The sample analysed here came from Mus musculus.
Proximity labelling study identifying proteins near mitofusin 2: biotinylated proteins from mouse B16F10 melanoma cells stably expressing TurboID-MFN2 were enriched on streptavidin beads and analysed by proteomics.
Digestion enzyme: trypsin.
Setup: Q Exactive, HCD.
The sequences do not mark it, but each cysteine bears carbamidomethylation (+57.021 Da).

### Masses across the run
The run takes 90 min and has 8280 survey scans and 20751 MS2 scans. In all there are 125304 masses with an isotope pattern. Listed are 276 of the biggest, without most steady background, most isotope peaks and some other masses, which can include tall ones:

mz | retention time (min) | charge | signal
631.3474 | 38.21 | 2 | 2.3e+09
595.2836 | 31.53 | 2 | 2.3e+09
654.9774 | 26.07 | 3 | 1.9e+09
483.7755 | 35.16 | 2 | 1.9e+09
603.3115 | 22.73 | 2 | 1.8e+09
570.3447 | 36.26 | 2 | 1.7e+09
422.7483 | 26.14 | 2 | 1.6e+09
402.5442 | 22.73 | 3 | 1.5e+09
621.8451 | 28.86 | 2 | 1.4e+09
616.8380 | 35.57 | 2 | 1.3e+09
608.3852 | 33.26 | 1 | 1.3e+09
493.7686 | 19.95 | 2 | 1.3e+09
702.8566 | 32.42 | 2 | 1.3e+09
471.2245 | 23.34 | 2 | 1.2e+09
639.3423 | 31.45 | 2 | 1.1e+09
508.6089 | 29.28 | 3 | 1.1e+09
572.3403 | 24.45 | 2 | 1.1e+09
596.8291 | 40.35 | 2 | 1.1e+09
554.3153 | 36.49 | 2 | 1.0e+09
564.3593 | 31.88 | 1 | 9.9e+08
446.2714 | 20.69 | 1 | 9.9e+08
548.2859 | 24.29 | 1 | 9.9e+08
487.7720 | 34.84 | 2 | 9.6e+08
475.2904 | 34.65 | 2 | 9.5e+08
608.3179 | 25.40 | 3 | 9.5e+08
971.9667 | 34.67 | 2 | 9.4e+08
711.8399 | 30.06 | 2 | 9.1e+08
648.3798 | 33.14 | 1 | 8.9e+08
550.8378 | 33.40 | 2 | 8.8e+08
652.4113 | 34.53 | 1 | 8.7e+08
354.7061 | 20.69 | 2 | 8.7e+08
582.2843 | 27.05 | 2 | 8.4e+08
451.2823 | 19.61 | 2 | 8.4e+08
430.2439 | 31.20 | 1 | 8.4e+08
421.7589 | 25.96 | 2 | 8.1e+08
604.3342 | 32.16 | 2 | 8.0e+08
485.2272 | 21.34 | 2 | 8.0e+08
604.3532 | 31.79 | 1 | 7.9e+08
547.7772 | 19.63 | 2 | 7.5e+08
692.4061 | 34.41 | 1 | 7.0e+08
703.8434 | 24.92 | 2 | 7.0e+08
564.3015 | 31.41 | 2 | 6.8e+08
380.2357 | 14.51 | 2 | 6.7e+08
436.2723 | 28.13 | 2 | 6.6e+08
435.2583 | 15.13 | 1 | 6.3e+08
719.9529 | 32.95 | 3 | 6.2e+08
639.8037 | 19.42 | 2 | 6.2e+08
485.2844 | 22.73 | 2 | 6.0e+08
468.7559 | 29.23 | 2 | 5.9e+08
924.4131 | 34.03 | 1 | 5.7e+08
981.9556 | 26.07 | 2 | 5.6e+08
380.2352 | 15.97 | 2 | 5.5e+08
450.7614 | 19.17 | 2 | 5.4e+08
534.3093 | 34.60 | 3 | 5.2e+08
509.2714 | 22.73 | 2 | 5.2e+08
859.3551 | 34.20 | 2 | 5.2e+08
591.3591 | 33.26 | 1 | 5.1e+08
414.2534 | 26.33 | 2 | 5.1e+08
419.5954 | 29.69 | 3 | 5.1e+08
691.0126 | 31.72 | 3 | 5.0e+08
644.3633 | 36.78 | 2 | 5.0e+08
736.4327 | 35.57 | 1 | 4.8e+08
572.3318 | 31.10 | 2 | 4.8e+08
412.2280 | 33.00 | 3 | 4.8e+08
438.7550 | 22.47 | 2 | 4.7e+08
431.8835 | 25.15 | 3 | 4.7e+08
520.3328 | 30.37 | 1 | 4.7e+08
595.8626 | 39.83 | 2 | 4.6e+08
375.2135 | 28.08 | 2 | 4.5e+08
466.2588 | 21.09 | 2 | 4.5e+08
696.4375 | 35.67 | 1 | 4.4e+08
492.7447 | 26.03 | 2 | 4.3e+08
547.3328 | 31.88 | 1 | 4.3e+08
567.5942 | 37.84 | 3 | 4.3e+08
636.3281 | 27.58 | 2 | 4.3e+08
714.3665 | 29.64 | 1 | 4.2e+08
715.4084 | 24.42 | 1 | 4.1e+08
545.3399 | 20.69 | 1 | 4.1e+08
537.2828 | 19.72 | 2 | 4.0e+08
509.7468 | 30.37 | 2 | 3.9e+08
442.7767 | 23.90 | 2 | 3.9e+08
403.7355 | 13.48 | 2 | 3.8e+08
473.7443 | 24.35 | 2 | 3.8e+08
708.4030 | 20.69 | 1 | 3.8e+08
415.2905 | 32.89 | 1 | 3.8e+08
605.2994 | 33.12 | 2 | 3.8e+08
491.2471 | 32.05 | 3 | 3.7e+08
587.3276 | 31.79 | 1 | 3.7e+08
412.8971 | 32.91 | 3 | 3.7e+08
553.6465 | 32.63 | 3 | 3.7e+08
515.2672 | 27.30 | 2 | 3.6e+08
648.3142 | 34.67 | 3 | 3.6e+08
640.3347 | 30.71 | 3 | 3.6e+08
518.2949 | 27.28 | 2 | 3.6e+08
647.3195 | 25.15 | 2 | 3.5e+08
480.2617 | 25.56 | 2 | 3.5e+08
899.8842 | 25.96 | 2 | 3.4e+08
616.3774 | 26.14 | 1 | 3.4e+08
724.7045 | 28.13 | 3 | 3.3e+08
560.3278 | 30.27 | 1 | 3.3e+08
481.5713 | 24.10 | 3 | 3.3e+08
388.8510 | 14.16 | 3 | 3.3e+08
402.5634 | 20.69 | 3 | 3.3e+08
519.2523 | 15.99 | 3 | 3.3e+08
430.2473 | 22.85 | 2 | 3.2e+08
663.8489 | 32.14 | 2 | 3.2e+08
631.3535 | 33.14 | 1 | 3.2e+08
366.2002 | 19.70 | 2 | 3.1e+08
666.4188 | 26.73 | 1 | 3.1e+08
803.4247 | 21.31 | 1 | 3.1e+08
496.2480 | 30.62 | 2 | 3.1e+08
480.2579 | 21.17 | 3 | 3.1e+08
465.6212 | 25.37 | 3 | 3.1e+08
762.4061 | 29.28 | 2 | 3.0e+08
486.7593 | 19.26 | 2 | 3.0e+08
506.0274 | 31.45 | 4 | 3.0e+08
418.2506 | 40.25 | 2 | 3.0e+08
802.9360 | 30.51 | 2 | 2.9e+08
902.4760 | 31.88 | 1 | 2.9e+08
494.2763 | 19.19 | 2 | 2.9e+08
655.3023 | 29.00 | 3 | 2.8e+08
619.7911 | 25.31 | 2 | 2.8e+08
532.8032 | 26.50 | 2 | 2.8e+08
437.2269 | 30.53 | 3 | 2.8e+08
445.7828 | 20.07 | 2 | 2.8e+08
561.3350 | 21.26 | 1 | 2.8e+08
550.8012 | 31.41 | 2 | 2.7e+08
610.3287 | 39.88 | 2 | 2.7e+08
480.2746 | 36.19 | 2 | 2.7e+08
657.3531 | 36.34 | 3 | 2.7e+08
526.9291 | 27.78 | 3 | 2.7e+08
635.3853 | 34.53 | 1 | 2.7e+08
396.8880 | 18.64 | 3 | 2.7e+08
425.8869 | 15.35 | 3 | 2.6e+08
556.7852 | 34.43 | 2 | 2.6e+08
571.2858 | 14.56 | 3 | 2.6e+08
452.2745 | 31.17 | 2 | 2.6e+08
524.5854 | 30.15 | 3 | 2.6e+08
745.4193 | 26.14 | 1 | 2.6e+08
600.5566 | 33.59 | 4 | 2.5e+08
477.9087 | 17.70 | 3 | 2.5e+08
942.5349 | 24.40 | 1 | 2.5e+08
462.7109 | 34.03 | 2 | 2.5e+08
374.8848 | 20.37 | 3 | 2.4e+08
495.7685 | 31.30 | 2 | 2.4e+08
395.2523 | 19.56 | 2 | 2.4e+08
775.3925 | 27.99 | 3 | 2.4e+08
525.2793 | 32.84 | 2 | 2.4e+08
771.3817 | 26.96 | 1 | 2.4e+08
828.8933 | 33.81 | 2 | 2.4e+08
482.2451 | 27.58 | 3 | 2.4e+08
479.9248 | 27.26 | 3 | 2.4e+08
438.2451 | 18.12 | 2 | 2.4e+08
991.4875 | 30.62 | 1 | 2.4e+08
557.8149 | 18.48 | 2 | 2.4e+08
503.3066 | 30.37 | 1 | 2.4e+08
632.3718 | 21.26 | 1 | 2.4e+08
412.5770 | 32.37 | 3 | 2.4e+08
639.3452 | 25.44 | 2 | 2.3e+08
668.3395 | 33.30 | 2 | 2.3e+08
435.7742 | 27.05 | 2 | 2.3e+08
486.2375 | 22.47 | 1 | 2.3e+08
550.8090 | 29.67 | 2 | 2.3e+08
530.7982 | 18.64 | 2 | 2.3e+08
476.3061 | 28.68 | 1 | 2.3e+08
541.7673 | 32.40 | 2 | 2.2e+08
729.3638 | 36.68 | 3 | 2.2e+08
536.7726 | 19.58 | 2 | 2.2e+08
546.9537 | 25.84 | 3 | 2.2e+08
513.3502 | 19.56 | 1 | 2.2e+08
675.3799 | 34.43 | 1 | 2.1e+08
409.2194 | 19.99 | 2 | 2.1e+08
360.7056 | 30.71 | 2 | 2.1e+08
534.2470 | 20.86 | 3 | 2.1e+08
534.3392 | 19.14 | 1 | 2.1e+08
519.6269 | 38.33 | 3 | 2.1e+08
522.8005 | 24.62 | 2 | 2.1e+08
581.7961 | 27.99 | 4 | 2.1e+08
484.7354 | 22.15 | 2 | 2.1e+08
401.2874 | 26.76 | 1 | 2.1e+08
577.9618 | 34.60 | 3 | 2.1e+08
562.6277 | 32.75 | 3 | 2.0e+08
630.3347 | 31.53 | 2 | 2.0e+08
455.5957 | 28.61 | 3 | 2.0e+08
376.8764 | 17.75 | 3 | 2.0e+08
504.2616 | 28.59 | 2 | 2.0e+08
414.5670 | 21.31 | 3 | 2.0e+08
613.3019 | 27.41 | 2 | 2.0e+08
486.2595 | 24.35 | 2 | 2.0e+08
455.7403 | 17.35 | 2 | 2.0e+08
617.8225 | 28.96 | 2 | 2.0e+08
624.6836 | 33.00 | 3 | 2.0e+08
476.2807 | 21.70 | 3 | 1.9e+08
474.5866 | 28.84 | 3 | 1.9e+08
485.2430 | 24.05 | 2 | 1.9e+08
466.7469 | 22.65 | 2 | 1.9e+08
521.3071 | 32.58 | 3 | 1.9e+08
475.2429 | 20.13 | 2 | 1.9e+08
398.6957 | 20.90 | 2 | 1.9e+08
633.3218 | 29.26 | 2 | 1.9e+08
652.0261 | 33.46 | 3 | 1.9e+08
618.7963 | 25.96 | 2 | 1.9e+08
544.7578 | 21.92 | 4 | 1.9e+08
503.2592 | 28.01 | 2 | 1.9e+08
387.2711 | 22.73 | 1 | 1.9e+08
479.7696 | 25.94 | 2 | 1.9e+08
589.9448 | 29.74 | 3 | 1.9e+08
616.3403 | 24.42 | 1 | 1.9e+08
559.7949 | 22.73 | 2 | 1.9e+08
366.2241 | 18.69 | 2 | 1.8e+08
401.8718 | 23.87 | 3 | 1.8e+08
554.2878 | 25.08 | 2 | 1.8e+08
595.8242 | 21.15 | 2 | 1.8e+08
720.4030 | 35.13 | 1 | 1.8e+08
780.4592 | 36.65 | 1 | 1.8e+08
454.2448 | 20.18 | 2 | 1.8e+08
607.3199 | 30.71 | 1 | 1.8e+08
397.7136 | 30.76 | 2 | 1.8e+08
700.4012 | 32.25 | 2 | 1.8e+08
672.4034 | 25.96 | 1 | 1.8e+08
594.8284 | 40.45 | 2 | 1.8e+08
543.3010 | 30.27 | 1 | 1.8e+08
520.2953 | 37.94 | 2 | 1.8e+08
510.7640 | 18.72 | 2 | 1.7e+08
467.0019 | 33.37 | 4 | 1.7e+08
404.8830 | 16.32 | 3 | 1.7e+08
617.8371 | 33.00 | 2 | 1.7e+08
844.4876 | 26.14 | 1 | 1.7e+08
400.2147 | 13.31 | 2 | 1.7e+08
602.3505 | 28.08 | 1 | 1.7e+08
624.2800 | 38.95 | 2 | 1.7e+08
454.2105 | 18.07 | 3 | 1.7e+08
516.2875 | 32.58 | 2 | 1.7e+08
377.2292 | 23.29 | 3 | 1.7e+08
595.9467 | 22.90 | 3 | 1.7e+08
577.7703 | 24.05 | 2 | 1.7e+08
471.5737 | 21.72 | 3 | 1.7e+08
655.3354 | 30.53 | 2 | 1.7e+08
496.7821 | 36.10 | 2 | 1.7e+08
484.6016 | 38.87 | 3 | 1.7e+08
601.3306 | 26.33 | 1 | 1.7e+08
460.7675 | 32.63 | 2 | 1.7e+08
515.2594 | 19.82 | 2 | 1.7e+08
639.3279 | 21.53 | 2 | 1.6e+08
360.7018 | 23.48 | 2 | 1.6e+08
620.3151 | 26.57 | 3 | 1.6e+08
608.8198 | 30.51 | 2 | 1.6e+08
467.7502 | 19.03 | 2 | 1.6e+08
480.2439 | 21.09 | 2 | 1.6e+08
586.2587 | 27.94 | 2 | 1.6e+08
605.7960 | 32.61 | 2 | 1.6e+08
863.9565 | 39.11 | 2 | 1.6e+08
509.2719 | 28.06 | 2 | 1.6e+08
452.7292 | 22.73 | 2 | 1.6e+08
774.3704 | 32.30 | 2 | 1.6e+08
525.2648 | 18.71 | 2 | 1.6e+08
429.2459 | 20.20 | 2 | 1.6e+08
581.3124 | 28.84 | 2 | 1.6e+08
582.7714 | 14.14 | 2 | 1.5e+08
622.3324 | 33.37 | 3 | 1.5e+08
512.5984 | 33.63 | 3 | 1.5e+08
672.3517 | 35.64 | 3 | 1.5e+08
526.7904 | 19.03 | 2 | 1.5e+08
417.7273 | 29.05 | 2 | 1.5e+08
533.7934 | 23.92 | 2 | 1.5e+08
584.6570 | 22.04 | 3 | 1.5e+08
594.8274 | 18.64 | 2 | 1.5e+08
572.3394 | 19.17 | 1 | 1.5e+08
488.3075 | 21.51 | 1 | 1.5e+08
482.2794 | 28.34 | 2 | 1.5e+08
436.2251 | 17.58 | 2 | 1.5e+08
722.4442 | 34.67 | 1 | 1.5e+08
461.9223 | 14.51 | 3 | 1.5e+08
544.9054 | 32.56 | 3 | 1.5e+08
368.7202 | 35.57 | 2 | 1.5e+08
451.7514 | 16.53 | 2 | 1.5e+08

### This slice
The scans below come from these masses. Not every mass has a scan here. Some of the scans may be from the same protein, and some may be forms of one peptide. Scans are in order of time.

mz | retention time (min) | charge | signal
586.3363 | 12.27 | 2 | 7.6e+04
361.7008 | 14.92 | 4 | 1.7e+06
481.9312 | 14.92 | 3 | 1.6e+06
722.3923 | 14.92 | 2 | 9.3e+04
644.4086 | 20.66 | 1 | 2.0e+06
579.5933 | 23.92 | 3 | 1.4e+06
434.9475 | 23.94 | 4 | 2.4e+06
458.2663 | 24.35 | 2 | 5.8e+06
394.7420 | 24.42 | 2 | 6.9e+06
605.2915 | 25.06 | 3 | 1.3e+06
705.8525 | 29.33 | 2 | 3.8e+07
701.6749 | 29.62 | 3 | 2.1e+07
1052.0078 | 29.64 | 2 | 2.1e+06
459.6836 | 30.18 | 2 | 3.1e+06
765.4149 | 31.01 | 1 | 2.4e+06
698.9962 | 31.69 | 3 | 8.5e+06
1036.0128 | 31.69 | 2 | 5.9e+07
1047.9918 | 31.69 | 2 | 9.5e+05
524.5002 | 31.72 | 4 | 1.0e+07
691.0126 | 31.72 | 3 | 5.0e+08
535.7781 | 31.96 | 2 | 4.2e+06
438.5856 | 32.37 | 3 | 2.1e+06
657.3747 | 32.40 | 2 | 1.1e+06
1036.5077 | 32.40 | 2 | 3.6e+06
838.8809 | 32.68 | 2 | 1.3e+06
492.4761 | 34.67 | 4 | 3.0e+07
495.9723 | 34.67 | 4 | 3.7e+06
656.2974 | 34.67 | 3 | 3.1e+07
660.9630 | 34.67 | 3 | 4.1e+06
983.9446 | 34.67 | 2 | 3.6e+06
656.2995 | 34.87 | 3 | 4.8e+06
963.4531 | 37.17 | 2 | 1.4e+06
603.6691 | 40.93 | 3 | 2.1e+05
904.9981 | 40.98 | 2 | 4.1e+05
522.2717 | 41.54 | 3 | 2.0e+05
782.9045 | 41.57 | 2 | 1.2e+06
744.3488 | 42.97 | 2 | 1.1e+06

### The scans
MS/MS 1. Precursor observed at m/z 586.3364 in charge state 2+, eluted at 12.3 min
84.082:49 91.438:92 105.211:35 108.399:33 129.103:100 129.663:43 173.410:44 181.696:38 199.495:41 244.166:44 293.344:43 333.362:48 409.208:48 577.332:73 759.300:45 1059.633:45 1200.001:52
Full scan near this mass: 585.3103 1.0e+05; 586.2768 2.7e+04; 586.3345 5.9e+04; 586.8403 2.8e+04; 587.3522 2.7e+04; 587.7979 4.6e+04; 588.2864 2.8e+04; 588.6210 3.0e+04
Marked peaks: y1-H2O (129.103), precursor-H2O++ (577.332), K-NH3 immonium (84.082), y2 (244.166)
Potential peptides:
1) KKM[Oxidation]SATHKPK - about even, 45%

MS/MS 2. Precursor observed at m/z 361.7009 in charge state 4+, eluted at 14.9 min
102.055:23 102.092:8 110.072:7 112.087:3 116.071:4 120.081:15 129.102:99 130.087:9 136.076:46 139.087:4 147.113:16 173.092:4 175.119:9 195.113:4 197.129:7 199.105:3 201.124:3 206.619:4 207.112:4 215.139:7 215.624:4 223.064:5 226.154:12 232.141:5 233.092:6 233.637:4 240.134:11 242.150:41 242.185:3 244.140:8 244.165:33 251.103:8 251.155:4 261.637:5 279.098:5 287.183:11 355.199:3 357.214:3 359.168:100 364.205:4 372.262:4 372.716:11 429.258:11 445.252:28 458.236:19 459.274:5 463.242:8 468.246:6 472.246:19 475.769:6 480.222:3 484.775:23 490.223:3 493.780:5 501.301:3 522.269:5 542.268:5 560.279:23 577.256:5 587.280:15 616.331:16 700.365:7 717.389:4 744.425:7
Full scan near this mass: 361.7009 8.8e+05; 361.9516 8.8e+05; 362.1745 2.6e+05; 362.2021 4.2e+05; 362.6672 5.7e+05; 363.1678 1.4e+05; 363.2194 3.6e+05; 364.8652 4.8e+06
Marked peaks: b3 (359.168), y1-H2O (129.102), y4-H2O++ (242.150), y2 (244.165), E immonium (102.055), y8-H2O++ (484.775), b4 (458.236), b8++ (472.246), y1 (147.113), y5 (616.331), b5 (587.280), y2-H2O (226.154), y7++ (429.258), y6++ (372.716), y1-NH3 (130.087), b2 (244.140), b8-H2O++ (463.242), y6 (744.425), b6 (700.365), y8++ (493.780), y3 (372.262), y6-NH3++ (364.205), y4++ (251.155), R-NH3 immonium (112.087), int(EKP) (355.199), int(LKD) (357.214), y4 (501.301), int(LK) (242.185)
Potential peptides:
1) RSDVELKDEKPK - almost certain, 99%

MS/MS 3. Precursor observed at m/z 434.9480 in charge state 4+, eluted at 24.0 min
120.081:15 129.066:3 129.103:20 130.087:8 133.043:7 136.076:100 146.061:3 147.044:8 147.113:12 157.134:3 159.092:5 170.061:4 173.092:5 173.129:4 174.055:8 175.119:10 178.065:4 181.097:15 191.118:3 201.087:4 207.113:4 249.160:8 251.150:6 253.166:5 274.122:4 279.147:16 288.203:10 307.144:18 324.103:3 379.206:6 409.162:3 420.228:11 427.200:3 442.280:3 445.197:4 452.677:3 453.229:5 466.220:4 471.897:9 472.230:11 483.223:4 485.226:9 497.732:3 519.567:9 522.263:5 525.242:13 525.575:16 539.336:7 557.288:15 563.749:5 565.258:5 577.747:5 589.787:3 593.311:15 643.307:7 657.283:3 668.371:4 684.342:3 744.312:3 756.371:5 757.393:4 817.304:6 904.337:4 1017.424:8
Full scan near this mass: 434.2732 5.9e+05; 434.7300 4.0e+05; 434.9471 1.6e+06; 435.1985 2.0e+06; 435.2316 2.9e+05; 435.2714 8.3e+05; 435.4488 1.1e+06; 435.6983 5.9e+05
Marked peaks: Y immonium (136.076), y1-H2O (129.103), y2 (307.144), y12+++ 13C (525.575), y4++ (279.147), y4 (557.288), y12+++ (525.242), y1 (147.113), y3 (420.228), y11+++ 13C (472.230), y11+++ (471.897), y1-NH3 (130.087), y10++ (643.307), C(cam) immonium (133.043), int(LH) (251.150), y6++ (379.206), y9++ (565.258), int(CQR) (445.197), y6 (757.393), int(LC) (274.122), b2 (324.103)
Potential peptides:
1) YCQRPCDSLHLCK - almost certain, 99%

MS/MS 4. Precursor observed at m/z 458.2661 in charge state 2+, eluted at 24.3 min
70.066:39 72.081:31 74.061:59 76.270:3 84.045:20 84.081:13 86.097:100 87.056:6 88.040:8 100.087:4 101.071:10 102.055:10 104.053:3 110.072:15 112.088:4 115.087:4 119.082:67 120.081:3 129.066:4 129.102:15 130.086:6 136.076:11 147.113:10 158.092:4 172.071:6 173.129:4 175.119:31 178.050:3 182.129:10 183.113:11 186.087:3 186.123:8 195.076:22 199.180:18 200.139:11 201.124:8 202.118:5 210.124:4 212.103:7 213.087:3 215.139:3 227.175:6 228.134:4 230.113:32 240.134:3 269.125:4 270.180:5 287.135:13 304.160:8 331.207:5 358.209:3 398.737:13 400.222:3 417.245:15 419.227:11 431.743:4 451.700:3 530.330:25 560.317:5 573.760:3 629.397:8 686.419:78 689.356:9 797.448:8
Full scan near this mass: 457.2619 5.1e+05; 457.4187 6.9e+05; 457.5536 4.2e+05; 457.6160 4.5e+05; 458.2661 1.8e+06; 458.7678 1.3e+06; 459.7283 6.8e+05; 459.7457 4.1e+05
Marked peaks: L/I immonium (86.097), y6 (686.419), a1 (74.061), b2 (230.113), V immonium (72.081), y1 (175.119), y4 (530.330), E-H2O immonium (84.045), int(LL-CO) (199.180), y3 (417.245), b3 (287.135), y7-H2O++ (398.737), E immonium (102.055), Q immonium (101.071), y7-NH3 (797.448), y2 (304.160), y5 (629.397), b2-H2O (212.103), int(LL) (227.175), a2 (202.118), int(GVL) (270.180), b3-H2O (269.125), y1-NH3 (158.092), R-NH3 immonium (112.088), y3-NH3 (400.222), int(QG) (186.087), b2-NH3 (213.087)
Potential peptides:
1) TQGVLLER - almost certain, 99%

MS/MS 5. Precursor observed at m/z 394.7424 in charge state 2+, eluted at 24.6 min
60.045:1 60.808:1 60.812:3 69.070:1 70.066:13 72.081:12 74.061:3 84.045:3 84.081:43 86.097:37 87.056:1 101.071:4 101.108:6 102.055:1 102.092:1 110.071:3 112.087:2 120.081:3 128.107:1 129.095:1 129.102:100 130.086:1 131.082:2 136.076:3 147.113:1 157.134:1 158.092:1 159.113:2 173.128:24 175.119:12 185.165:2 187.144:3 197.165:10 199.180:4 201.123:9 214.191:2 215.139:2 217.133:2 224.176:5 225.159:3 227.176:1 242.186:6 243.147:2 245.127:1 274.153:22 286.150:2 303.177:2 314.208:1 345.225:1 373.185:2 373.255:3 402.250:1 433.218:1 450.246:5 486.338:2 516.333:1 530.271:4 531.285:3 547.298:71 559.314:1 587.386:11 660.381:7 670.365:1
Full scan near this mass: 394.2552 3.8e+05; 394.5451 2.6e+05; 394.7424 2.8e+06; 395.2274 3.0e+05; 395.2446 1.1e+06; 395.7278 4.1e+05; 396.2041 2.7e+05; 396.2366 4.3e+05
Marked peaks: no assignments
Potential peptides: not identified

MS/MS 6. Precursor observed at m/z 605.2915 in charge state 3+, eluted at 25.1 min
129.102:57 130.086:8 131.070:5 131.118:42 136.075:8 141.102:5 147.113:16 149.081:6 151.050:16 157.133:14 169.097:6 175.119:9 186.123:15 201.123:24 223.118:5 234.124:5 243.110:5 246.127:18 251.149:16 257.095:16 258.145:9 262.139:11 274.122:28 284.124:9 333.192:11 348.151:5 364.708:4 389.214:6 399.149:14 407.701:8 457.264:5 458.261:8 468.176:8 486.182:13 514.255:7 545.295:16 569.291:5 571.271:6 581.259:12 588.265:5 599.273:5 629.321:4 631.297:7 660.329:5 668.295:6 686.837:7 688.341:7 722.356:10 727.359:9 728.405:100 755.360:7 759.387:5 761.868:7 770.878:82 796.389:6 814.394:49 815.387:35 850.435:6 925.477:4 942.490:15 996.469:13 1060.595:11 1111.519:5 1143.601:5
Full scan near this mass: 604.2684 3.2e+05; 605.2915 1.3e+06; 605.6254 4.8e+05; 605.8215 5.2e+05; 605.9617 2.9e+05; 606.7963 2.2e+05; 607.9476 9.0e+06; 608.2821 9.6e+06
Marked peaks: y15++ (770.878), y1-H2O (129.102), y8 (814.394), b2 (274.122), a2 (246.127), y5 (545.295), y1 (147.113), y9 (942.490), int(PADD) (399.149), int(PADDS) (486.182), y2 (262.139), y14++ (722.356), int(PAD) (284.124), y1-NH3 (130.086), y4 (458.261), y8++ (407.701), y13++ (686.837), y15-H2O++ (761.868), y15+++ (514.255), y8-H2O (796.389), y12++ (629.321)
Potential peptides:
1) LCPADDSIKPGDSPVDK - almost certain, 99%

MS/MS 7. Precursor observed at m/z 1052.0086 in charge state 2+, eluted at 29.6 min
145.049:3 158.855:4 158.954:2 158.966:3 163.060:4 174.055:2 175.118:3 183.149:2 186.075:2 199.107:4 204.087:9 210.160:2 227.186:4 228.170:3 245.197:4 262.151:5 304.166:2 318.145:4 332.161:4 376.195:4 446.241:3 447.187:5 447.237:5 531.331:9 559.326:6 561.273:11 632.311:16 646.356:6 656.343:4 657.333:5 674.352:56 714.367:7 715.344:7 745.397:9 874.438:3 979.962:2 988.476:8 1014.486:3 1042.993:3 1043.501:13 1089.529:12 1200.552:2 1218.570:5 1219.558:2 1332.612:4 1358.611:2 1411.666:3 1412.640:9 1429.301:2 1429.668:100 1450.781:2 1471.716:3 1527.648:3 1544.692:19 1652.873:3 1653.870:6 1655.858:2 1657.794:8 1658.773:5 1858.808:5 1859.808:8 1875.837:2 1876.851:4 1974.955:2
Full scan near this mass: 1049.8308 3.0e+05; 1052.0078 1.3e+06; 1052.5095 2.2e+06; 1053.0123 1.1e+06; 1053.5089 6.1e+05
Marked peaks: y13 (1429.668), b5 (674.352), y14 (1544.692), y6 (632.311), precursor-NH3++ (1043.501), y10 (1089.529), y5 (561.273), a4 (531.331), y7 (745.397), y13-NH3 (1412.640), y15 (1657.794), y9 (988.476), y16-NH3 13C (1859.808), y13++ (715.344), b4 (559.326), a5 (646.356), y11 (1218.570), y16-NH3 (1858.808), b5-NH3 (657.333), int(W[Dioxidation]LD) (447.187), y2 (262.151), y4 (447.237), y3 (376.195), b5-H2O (656.343), int(VW[Dioxidation]) (318.145), y16 13C (1876.851), y12 (1332.612), int(W[Dioxidation]L) (332.161), precursor-H2O++ (1042.993), y1 (175.118), y8 (874.438), b3 (446.241), b2 (228.170), y13-H2O (1411.666), y14-NH3 (1527.648), b8 (1014.486), b12 (1471.716), int(W[Dioxidation]L-CO) (304.166), b2-H2O (210.160), y16 (1875.837), b11 (1358.611), y11-H2O (1200.552)
Potential peptides:
1) KVW[Dioxidation]LDPNETNEIANANSR - highly likely, 90%

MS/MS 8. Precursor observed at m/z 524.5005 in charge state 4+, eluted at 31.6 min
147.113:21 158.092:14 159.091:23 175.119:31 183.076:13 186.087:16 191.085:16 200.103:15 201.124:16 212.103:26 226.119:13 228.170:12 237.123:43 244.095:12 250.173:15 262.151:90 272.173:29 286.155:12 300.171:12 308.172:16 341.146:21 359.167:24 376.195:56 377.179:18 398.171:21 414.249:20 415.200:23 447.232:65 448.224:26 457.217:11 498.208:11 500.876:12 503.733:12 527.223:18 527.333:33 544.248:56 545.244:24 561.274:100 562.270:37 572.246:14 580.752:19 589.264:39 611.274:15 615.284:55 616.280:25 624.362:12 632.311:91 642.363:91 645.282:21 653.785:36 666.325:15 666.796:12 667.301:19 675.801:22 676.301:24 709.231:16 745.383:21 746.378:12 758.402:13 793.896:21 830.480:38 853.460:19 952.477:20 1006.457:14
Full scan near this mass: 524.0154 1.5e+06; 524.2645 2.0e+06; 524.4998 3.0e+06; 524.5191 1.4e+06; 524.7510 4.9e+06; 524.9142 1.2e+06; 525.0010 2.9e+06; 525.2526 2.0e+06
Relative to scan 7, this peptide measures about 8.03 Da lighter. Shared peaks include that scan's b2, y1, y2, y3, y4, y5 and y6. Shifted by that mass: scan 7's b5 to 666.325, b8 to 1006.457.
Marked peaks: y5 (561.274), y6 (632.311), y2 (262.151), y4 (447.232), y5-NH3 (544.248), y3 (376.195), y6-NH3 (615.284), b4 (527.333), y1 (175.119), int(PN) (212.103), y3-NH3 (359.167), b9-H2O++ (545.244), b11++ 13C (676.301), W immonium (159.091), b11++ (675.801), int(PNE) (341.146), b3 (414.249), b11-H2O++ 13C (667.301), int(AN) (186.087), b5 (666.325), b10++ (611.274), y1-NH3 (158.092), b8 (1006.457), b8++ (503.733), int(WL) (300.171), b2 (228.170), b11-H2O++ (666.796), int(NE) (244.095), int(VW) (286.155)
Potential peptides:
1) KVWLDPNETNEIANANSR with an aluminium ion in place of three protons (+23.958 Da) (unlocalised) - highly likely, 90%

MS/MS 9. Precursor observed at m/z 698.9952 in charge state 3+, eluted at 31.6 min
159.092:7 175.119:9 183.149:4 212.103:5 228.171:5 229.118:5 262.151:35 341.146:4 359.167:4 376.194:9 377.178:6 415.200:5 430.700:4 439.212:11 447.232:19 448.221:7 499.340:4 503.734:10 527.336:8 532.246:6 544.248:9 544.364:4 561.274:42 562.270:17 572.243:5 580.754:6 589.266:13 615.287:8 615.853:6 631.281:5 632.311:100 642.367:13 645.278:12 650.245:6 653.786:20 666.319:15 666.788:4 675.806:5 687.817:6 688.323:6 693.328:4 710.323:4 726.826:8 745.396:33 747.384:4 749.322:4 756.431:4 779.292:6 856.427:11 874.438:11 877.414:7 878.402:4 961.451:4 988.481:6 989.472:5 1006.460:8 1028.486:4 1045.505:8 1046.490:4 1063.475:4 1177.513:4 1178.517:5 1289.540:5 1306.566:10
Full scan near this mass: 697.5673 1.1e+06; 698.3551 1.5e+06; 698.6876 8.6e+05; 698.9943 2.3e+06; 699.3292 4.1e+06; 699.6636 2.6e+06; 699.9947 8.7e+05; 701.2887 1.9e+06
The same neutral mass as scan 8, at another charge and at about the same time. Recurring here: that scan's b8++, b11++, y1, y2, y3, y4, y5 and y6.
Marked peaks: y6 (632.311), y5 (561.274), y2 (262.151), y7 (745.396), y4 (447.232), b5 (666.319), y8 (874.438), b7++ (439.212), y8-H2O (856.427), b8++ (503.734), y3 (376.194), y5-NH3 (544.248), y1 (175.119), b8 (1006.460), y6-NH3 (615.287), b4 (527.336), W immonium (159.092), b7 (877.414), y9 (988.481), int(PN) (212.103), b2 (228.171), b11++ (675.806), b11-H2O++ (666.788), int(PNE) (341.146), b7-NH3++ (430.700), y3-NH3 (359.167), a4 (499.340), precursor-NH3+++ (693.328)
Potential peptides:
1) KVWLDPNETNEIANANSR, carrying an aluminium ion in place of three protons (+23.958 Da) at an undetermined site - highly likely, 90%

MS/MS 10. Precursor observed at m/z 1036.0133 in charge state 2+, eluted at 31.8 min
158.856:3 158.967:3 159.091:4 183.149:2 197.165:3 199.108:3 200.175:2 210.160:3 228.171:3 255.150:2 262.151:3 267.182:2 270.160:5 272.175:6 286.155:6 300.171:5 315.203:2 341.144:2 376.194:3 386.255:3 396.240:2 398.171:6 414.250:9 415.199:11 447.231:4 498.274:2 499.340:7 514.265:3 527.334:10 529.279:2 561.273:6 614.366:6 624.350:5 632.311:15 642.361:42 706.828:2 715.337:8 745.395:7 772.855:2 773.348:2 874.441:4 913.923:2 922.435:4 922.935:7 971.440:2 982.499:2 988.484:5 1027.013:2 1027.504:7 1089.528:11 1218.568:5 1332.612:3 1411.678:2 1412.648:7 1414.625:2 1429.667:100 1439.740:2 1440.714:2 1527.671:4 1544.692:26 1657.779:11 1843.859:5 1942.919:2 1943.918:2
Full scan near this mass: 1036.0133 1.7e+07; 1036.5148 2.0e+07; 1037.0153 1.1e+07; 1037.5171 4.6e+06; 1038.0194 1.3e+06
Against scan 9, this peptide measures about 23.95 Da lighter. Recurring here: that scan's y2, y3, y4, y5, y6, y7, y8 and y9. Moved by the same mass: that scan's b5 to 642.361, b8 to 982.499.
Marked peaks: y13 (1429.667), b5 (642.361), y14 (1544.692), y6 (632.311), y15 (1657.779), int(WLD) (415.199), y10 (1089.528), b4 (527.334), b3 (414.250), y13++ (715.337), y13-NH3 (1412.648), precursor-NH3++ (1027.504), a4 (499.340), y7 (745.395), y16++ 13C (922.935), int(VW) (286.155), y5 (561.273), a5 (614.366), int(WL-CO) (272.175), int(WL) (300.171), y9 (988.484), y16 (1843.859), y11 (1218.568), b5-H2O (624.350), y4 (447.231), y16++ (922.435), W immonium (159.091), y8 (874.441), y14-NH3 (1527.671), y12 (1332.612), y3 (376.194), a3 (386.255), int(VWLD) (514.265), b2 (228.171), b2-H2O (210.160), y2 (262.151), y17 13C (1943.918), int(PNE) (341.144), b3-H2O (396.240), b8 (982.499), precursor-H2O++ (1027.013), y16-NH3++ (913.923), a2 (200.175), y13-NH3++ (706.828), y17 (1942.919), y14++ (772.855)
Potential peptides:
1) KVWLDPNETNEIANANSR - almost certain, 99%

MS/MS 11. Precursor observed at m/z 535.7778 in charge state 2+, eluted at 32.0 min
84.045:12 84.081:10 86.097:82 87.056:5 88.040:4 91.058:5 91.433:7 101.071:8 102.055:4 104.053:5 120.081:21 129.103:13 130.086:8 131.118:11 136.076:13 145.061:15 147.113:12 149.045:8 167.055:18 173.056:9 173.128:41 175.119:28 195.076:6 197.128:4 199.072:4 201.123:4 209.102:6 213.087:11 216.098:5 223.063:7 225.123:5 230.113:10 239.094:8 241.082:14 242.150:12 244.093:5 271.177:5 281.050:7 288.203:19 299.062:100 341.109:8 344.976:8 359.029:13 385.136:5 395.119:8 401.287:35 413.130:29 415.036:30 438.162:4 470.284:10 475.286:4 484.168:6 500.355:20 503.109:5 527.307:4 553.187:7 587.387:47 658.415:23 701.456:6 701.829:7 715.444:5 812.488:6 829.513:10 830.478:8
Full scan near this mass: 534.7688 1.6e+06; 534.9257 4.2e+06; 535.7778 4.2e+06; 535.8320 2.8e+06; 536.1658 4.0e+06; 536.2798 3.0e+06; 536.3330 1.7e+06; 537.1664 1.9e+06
Marked peaks: no assignments
Potential peptides: none found

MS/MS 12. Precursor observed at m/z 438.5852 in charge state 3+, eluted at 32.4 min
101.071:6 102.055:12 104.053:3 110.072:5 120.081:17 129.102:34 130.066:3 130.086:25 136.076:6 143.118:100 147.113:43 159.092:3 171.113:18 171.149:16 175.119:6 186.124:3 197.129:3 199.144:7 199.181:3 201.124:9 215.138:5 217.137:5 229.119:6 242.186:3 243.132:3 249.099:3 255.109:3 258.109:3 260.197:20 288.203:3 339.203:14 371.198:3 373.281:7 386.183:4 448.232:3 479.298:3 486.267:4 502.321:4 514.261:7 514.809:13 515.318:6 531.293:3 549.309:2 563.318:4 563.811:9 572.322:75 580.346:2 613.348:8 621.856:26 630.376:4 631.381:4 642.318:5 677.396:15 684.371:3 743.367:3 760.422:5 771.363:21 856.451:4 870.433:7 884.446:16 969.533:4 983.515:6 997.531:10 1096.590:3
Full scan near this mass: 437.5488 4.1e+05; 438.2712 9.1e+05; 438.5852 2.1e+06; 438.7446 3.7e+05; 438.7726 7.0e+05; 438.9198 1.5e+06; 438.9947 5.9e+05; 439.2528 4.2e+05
Marked peaks: a2 (143.118), y9++ (572.322), y1 (147.113), y1-H2O (129.102), y10++ (621.856), y1-NH3 (130.086), y2 (260.197), b2 (171.113), y8++ (514.809), E immonium (102.055), y9-NH3++ (563.811), y3 (373.281), int(DRLE) (514.261), Q immonium (101.071), int(LE-CO) (215.138), y9-H2O++ (563.318), y4 (502.321), y5 (630.376), b6 (684.371), int(LE) (243.132), y2-H2O (242.186), int(EQ) (258.109)
Potential peptides:
1) AVDRLEQELLK - almost certain, 99%

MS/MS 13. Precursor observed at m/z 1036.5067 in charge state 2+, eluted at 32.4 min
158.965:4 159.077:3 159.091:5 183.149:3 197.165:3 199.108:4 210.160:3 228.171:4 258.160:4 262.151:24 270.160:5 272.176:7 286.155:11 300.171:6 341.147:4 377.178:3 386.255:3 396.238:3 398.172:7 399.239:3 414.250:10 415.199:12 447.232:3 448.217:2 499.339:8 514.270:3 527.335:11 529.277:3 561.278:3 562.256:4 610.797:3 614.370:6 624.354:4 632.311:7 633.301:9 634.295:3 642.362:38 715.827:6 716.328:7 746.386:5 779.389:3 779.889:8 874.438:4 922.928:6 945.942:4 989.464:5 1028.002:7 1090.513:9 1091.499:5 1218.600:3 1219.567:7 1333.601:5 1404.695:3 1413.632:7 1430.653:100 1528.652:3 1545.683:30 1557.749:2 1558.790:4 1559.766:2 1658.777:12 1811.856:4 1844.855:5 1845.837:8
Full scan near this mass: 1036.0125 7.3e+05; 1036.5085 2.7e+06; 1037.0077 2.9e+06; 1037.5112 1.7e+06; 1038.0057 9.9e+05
Compared with scan 10, this peptide measures about 0.99 Da heavier. The peaks in common include that scan's b2, b3, b4, b5 and y2. Moved by the same mass: that scan's y3 to 377.178, y4 to 448.217, y5 to 562.256, y6 to 633.301, y7 to 746.386.
Marked peaks: y13 (1430.653), b5 (642.362), y14 (1545.683), y2 (262.151), int(WLD) (415.199), y15 (1658.777), b4 (527.335), int(VW) (286.155), b3 (414.250), y6 (633.301), y10 (1090.513), a4 (499.339), int(WL-CO) (272.176), y13-NH3 (1413.632), y13++ 13C (716.328), precursor-NH3++ (1028.002), y11 (1219.567), y13++ (715.827), a5 (614.370), int(WL) (300.171), y16++ (922.928), y7 (746.386), W immonium (159.091), y9 (989.464), y16 (1844.855), y12 (1333.601), b5-H2O (624.354), int(PNE) (341.147), int(VW-CO) (258.160), b2 (228.171), y5 (562.256), b3-H2O (396.238), a3 (386.255), y3 (377.178), b2-H2O (210.160), int(VWL) (399.239), y14-NH3 (1528.652), int(VWLD) (514.270), y4 (448.217)
Potential peptides:
1) KVWLDPNETNEIANAN[Deamidated]SR - more likely than not, 80%
2) KVWLDPNETN[Deamidated]EIANANSR - less likely, 15%

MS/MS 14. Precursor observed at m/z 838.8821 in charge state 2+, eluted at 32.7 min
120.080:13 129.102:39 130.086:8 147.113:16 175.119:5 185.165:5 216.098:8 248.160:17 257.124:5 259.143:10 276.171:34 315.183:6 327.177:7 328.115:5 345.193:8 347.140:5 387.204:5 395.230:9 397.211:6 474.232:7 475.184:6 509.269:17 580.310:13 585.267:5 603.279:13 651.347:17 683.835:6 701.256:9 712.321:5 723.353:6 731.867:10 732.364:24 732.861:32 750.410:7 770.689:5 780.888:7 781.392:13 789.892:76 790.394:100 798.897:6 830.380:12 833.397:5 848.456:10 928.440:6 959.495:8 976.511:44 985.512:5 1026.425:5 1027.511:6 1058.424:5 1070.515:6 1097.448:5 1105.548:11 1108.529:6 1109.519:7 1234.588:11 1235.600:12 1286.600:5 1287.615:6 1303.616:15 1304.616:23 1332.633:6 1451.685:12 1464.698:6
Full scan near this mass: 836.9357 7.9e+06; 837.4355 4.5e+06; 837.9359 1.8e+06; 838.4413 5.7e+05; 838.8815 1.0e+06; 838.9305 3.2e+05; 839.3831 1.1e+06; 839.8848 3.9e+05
Marked peaks: no assignments
Potential peptides: unknown

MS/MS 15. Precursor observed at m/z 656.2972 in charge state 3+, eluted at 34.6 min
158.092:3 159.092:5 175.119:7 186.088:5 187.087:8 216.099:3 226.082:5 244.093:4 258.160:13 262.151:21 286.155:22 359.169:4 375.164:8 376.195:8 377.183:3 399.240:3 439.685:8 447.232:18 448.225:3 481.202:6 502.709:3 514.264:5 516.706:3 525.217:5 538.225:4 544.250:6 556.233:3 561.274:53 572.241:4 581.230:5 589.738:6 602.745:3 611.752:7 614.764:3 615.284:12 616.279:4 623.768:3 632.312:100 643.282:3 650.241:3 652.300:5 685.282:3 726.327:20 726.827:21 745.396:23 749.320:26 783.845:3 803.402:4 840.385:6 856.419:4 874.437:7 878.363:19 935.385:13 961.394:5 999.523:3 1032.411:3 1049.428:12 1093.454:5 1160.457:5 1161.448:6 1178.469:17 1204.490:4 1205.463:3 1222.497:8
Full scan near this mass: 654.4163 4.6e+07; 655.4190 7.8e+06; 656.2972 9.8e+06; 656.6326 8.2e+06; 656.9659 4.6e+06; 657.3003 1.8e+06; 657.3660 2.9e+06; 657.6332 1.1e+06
Compared with scan 9, this peptide measures about 128.09 Da lighter. The peaks in common include scan 9's y1, y2, y3, y4, y5, y6, y7 and y8. Moved by the same mass: that scan's b4 to 399.240 (b3 here), b5 to 538.225 (b4 here), b7 to 749.320 (b6 here), b8 to 878.363 (b7 here).
Marked peaks: y6 (632.312), y5 (561.274), b6 (749.320), y7 (745.396), b2 (286.155), y2 (262.151), b7 (878.363), y4 (447.232), a2 (258.160), y6-NH3 (615.284), y3 (376.195), b10 (1222.497), y8 (874.437), y1 (175.119), y5-NH3 (544.250), b9 (1093.454), W immonium (159.092), int(AN) (186.088), b8-H2O (961.394), int(NE-H2O) (226.082), b4 (538.225), b10-H2O (1204.490), y3-NH3 (359.169), int(NE) (244.093), int(TN) (216.099), b10-NH3 (1205.463), int(PNETN) (556.233), y1-NH3 (158.092), b3 (399.240), int(PNETNE) (685.282)
Potential peptides:
1) VWLDPNETNEIANANSR with an aluminium ion in place of three protons (+23.958 Da); the site is not settled - highly likely, 90%

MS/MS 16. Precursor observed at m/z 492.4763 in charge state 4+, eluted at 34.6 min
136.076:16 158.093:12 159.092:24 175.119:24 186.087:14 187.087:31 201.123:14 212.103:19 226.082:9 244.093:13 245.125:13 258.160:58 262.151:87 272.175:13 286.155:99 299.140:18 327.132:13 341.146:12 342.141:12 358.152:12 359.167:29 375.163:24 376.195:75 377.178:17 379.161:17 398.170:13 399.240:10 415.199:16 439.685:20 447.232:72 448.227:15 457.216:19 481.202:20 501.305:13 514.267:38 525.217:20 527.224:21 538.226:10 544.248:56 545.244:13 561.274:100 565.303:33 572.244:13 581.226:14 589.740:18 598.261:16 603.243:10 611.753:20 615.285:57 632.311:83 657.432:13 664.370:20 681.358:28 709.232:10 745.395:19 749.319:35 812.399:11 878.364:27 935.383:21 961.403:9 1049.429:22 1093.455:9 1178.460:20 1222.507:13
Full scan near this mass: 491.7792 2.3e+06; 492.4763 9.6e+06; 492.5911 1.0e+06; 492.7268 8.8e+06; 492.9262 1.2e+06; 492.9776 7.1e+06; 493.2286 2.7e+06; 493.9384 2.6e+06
Same neutral mass as scan 15, at another charge and at about the same time. The peaks in common include scan 15's b10, y1, y2, y3, y4, y5, y6 and y7.
Marked peaks: y5 (561.274), b2 (286.155), y2 (262.151), y6 (632.311), y3 (376.195), y4 (447.232), a2 (258.160), y6-NH3 (615.285), y5-NH3 (544.248), b6 (749.319), y3-NH3 (359.167), b7 (878.364), y1 (175.119), W immonium (159.092), int(PN) (212.103), y7 (745.395), int(AN) (186.087), y2-NH3 (245.125), b10 (1222.507), int(NE) (244.093), int(PNE) (341.146), y1-NH3 (158.093), b4 (538.226), b3 (399.240), b9 (1093.455), b8-H2O (961.403), int(NE-H2O) (226.082)
Potential peptides:
1) VWLDPNETNEIANANSR and an aluminium ion in place of three protons (+23.958 Da), position not fixed by the fragments - highly likely, 90%

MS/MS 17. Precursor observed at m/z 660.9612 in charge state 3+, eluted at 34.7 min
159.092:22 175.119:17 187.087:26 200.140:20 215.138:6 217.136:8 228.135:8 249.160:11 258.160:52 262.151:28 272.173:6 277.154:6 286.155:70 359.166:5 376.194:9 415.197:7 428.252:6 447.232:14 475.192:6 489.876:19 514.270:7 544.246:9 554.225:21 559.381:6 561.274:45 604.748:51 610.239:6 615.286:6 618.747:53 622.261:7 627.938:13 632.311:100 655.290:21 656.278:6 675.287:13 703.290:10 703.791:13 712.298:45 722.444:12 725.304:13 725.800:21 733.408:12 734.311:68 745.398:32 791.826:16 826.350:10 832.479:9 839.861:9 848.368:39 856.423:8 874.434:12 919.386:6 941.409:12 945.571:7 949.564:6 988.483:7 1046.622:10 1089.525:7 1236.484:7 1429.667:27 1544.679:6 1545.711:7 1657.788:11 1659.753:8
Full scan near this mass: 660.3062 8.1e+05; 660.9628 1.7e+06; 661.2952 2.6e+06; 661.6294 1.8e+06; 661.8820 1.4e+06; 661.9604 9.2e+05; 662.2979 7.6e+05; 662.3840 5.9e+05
Relative to scan 16, the neutral mass is about 13.99 Da heavier. Shared peaks include that scan's b2, y1, y2, y3, y4, y5, y6 and y7. Moved by the same mass: scan 16's b10 to 1236.484.
Marked peaks: y6 (632.311), b2 (286.155), a2 (258.160), y5 (561.274), y15++ (848.368), y7 (745.398), y2 (262.151), y13 (1429.667), W immonium (159.092), precursor-NH3+++ (655.290), y1 (175.119), y14++ (791.826), y4 (447.232), y16+++ (627.938), y16++ (941.409), y8 (874.434), y5-NH3 (544.246), y3 (376.194), y15-NH3++ (839.861), y8-H2O (856.423), y9 (988.483), b10 (1236.484), y10 (1089.525), y6-NH3 (615.286), y3-NH3 (359.166)
Potential peptides:
1) VWLDPNETNEIANANSR with a calcium ion in place of two protons (+37.947 Da) (unlocalised) - highly likely, 90%

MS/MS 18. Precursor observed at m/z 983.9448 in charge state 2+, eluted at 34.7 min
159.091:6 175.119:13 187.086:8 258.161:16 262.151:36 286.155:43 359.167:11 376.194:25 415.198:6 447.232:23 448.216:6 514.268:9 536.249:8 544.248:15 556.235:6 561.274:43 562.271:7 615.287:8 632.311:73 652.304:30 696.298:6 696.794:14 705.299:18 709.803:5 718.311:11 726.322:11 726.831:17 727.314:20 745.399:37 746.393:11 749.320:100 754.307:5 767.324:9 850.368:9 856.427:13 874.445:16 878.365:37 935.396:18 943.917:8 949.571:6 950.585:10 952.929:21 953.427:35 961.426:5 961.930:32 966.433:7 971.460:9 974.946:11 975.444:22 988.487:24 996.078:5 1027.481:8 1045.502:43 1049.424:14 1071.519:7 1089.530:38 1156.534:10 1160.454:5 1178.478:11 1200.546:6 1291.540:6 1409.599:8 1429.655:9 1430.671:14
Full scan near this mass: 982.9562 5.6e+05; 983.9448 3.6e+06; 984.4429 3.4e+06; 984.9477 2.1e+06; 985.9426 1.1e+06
The same neutral mass and time as scan 15, whose b7, y2, y3, y4, y5, y6, y7 and y8 recur. So it is probably the same peptide, although on its own this scan gives no match.
Marked peaks: no assignments
Potential peptides: not identified

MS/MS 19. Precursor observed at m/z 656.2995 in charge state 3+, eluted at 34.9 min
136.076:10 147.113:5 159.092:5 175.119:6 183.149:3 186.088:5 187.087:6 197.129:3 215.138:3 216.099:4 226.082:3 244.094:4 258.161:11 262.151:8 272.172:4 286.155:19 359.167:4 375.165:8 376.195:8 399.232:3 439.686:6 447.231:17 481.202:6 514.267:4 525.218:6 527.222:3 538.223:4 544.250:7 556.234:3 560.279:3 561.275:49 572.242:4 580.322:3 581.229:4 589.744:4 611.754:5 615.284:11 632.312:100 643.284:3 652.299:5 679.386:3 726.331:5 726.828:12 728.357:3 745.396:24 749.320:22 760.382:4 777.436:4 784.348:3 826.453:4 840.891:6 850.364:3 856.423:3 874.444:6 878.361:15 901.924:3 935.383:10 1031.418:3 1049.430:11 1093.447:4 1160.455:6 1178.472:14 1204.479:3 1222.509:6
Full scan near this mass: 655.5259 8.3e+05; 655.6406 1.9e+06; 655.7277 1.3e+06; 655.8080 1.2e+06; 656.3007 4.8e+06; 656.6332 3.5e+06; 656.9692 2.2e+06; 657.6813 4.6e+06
The same neutral mass as scan 16, in a different charge state and at about the same time. Shared peaks include that scan's b9, y1, y2, y3, y4, y5, y6 and y7.
Marked peaks: y6 (632.312), y5 (561.275), y7 (745.396), b6 (749.320), b2 (286.155), y4 (447.231), b7 (878.361), a2 (258.161), y6-NH3 (615.284), y2 (262.151), y3 (376.195), y5-NH3 (544.250), y1 (175.119), y8 (874.444), W immonium (159.092), int(AN) (186.088), int(NE) (244.094), int(TN) (216.099), y3-NH3 (359.167), b9 (1093.447), b4 (538.223), y8-H2O (856.423), int(PNETN) (556.234), b10-H2O (1204.479), a7 (850.364), int(NE-H2O) (226.082)
Potential peptides:
1) VWLDPNETNEIANANSR with an aluminium ion in place of three protons (+23.958 Da) (unlocalised) - highly likely, 90%

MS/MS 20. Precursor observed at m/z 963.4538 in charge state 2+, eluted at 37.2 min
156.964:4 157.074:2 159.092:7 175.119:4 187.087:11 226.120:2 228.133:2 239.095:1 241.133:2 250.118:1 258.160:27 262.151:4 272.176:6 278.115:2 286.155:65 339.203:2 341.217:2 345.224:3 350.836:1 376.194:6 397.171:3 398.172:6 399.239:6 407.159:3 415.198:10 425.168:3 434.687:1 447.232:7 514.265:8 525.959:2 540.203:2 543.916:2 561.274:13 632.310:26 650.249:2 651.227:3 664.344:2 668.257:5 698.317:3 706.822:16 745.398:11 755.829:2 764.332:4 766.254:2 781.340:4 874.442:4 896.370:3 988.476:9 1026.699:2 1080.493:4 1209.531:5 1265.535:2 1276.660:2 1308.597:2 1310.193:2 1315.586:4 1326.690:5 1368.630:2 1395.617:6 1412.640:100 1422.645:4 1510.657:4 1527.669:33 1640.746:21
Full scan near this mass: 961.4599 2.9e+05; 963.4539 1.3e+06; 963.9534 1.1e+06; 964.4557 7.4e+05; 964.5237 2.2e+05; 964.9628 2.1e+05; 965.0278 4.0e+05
Relative to scan 15, the neutral mass is about 40.98 Da lighter. Recurring here: that scan's y1, y2, y3, y4, y5, y6, y7 and y8.
Marked peaks: y13 (1412.640), b2 (286.155), y14 (1527.669), a2 (258.160), y6 (632.310), y15 (1640.746), y13++ (706.822), y5 (561.274), y7 (745.398), int(WLD) (415.198), y9 (988.476), b4 (514.265), y4 (447.232), W immonium (159.092), y13-NH3 (1395.617), b3 (399.239), y3 (376.194), int(PN[Ammonia-loss]ETNE) (668.257), y2 (262.151), y8 (874.442), y14++ (764.332), y12 (1315.586), y1 (175.119), int(PN[Ammonia-loss]ET) (425.168), y14-NH3++ (755.829)
Potential peptides:
1) VWLDPN[Ammonia-loss]ETNEIANANSR - more likely than not, 70%

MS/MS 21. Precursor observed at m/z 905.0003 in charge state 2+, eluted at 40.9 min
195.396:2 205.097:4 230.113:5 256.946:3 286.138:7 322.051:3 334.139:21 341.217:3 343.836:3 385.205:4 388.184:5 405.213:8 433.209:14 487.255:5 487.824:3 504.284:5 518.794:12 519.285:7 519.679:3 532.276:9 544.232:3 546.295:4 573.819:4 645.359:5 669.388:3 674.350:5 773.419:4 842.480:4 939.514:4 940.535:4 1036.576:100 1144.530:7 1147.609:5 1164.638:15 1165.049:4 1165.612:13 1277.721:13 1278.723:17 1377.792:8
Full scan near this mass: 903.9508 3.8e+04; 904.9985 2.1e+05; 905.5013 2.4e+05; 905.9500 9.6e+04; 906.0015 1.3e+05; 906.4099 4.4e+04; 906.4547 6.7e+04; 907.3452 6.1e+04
Marked peaks: y9 (1036.576), b3 (334.139), y11 13C (1278.723), y10 (1164.638), b4 (433.209), y11 (1277.721), y9++ (518.794), b5 (532.276), a4 (405.213), int(GEV) (286.138), y10-NH3 (1147.609), a5 (504.284), b6 (645.359), y7 (842.480), b2 (205.097), y10-H2O++ (573.819), b7 (773.419), int(GEVV) (385.205), int(VLQ) (341.217)
Potential peptides:
1) FGEVVLQPPELTVQPR - almost certain, 99%

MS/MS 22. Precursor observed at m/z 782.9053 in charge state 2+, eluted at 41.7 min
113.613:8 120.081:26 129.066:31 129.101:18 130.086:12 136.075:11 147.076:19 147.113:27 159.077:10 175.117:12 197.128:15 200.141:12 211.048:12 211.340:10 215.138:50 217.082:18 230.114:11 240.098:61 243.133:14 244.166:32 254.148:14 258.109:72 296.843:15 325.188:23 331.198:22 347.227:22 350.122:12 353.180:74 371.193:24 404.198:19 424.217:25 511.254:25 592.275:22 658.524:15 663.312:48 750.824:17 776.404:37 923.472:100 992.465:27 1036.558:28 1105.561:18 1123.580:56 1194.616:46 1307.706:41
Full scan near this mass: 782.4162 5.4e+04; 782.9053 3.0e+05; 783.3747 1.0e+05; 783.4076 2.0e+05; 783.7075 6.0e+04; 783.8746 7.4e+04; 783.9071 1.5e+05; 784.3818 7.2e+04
Marked peaks: y8 (923.472), b3-H2O (353.180), b2 (258.109), b2-H2O (240.098), y10 (1123.580), y6 (663.312), y11 (1194.616), y12 (1307.706), y7 (776.404), y2 (244.166), y9 (1036.558), y1 (147.113), F immonium (120.081), b4-H2O (424.217), b5-H2O (511.254), b3 (371.193), y5 (592.275), y3 (331.198), y10-H2O (1105.561), y1-H2O (129.101), y1-NH3 (130.086), a2 (230.114), int(AS) (159.077)
Potential peptides:
1) EQLASIFLACTSPK - almost certain, 99%

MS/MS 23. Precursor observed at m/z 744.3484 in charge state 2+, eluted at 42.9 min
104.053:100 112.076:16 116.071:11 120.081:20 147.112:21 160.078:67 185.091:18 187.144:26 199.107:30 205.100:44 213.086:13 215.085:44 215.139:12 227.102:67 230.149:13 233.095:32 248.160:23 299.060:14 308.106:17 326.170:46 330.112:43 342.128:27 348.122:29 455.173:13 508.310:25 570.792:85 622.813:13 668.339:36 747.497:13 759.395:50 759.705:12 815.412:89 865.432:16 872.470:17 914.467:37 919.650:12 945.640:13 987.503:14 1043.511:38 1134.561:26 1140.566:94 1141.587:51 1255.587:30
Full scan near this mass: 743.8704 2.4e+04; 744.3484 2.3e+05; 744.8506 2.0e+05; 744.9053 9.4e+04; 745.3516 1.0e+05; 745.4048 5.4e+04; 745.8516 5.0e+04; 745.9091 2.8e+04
Marked peaks: M immonium (104.053), y9 (1140.566), y6 (815.412), y9++ (570.792), int(PE) (227.102), int(PEV) (326.170), a2 (205.100), b2-H2O (215.085), b3-H2O (330.112), y8 (1043.511), y7 (914.467), y5 (668.339), b2 (233.095), y10 (1255.587), int(PE-CO) (199.107), b3 (348.122), int(DPE) (342.128), int(IT-CO) (187.144), y4 (508.310), y2 (248.160), y1 (147.112), F immonium (120.081), int(DP-CO) (185.091), int(FC) (308.106), y2-H2O (230.149), int(FCF) (455.173), int(DP) (213.086), int(IT) (215.139)
Potential peptides:
1) MTDPEVFCFITK - almost certain, 99%

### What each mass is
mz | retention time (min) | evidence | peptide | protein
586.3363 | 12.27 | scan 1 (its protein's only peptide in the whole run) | KKM[Oxidation]SATHKPK (only a guess) | Blm, if the peptide is right (rests on one peptide)
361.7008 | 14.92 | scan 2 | RSDVELKDEKPK | Upf3b
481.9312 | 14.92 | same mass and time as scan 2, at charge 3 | RSDVELKDEKPK | Upf3b
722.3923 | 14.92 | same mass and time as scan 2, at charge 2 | RSDVELKDEKPK | Upf3b
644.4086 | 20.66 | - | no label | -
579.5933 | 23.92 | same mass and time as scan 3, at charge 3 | YCQRPCDSLHLCK | Zc3hav1
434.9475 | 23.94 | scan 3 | YCQRPCDSLHLCK | Zc3hav1
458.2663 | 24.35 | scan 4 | TQGVLLER | Ddx52
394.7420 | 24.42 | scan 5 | no label | -
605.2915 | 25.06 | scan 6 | LCPADDSIKPGDSPVDK | Upf3b
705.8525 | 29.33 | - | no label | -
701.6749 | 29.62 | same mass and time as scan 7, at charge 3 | KVW[Dioxidation]LDPNETNEIANANSR | Rpl19
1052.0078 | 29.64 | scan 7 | KVW[Dioxidation]LDPNETNEIANANSR | Rpl19
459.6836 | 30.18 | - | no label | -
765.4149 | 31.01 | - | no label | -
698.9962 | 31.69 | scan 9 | KVWLDPNETNEIANANSR + an aluminium ion in place of three protons (+23.958 Da) (site open) | Rpl19
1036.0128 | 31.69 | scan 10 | KVWLDPNETNEIANANSR | Rpl19
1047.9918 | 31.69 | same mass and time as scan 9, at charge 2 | KVWLDPNETNEIANANSR and an aluminium ion in place of three protons (+23.958 Da), position not fixed by the fragments | Rpl19
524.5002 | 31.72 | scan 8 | KVWLDPNETNEIANANSR and an aluminium ion in place of three protons (+23.958 Da), position not fixed by the fragments | Rpl19
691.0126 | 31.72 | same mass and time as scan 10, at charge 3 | KVWLDPNETNEIANANSR | Rpl19
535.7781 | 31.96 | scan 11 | no label | -
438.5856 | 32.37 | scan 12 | AVDRLEQELLK | Ccdc137
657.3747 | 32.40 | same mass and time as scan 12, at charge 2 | AVDRLEQELLK | Ccdc137
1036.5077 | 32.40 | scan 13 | KVWLDPNETNEIANAN[Deamidated]SR (site uncertain) | Rpl19
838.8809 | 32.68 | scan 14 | no label | -
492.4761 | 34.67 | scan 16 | VWLDPNETNEIANANSR with an aluminium ion in place of three protons (+23.958 Da) (unlocalised) | Rpl19
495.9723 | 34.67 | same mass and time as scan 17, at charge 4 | VWLDPNETNEIANANSR plus a calcium ion in place of two protons (+37.947 Da), site not determined | Rpl19
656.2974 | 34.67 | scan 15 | VWLDPNETNEIANANSR with an aluminium ion in place of three protons (+23.958 Da); the site is not settled | Rpl19
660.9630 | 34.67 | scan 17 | VWLDPNETNEIANANSR with a calcium ion in place of two protons (+37.947 Da); the site is not settled | Rpl19
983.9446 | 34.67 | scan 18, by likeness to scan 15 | VWLDPNETNEIANANSR + an aluminium ion in place of three protons (+23.958 Da) (site open) | Rpl19
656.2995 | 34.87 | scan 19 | VWLDPNETNEIANANSR and an aluminium ion in place of three protons (+23.958 Da), position not fixed by the fragments | Rpl19
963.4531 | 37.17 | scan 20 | VWLDPN[Ammonia-loss]ETNEIANANSR (uncertain) | Rpl19, if the peptide is right
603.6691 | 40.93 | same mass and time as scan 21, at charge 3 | FGEVVLQPPELTVQPR | Ccdc137
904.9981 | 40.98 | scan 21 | FGEVVLQPPELTVQPR | Ccdc137
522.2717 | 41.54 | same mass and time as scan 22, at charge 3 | EQLASIFLACTSPK | Ddx52
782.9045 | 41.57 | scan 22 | EQLASIFLACTSPK | Ddx52
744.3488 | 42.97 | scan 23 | MTDPEVFCFITK | Zc3hav1

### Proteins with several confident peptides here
- Scans 2 and 6: 2 peptides of UPF3 regulator of nonsense transcripts homolog B (yeast) (Upf3b, Q3ULL6). These scans cover residues 311-322 and 441-457 of its 472 residues.
- Scans 3 and 23: 2 peptides of Zinc finger CCCH-type antiviral protein 1 (Zc3hav1, Q3UPF5). These scans cover residues 1-12 and 77-89 of its 946 residues.
- Scans 4 and 22: 2 peptides of Probable ATP-dependent RNA helicase DDX52 (Ddx52, Q8K301). These scans cover residues 74-81 and 334-347 of its 598 residues.
- Scans 7, 8, 9, 10, 13, 15, 16, 17 and 19: 2 peptides of Large ribosomal subunit protein eL19 (Rpl19, P84099). These scans cover residues 21-38 of its 196 residues. Scan 20 may belong here too.
- Scans 12 and 21: 2 peptides of Coiled-coil domain-containing protein 137 (Ccdc137, Q8R0K4). These scans cover residues 181-191 and 196-211 of its 290 residues.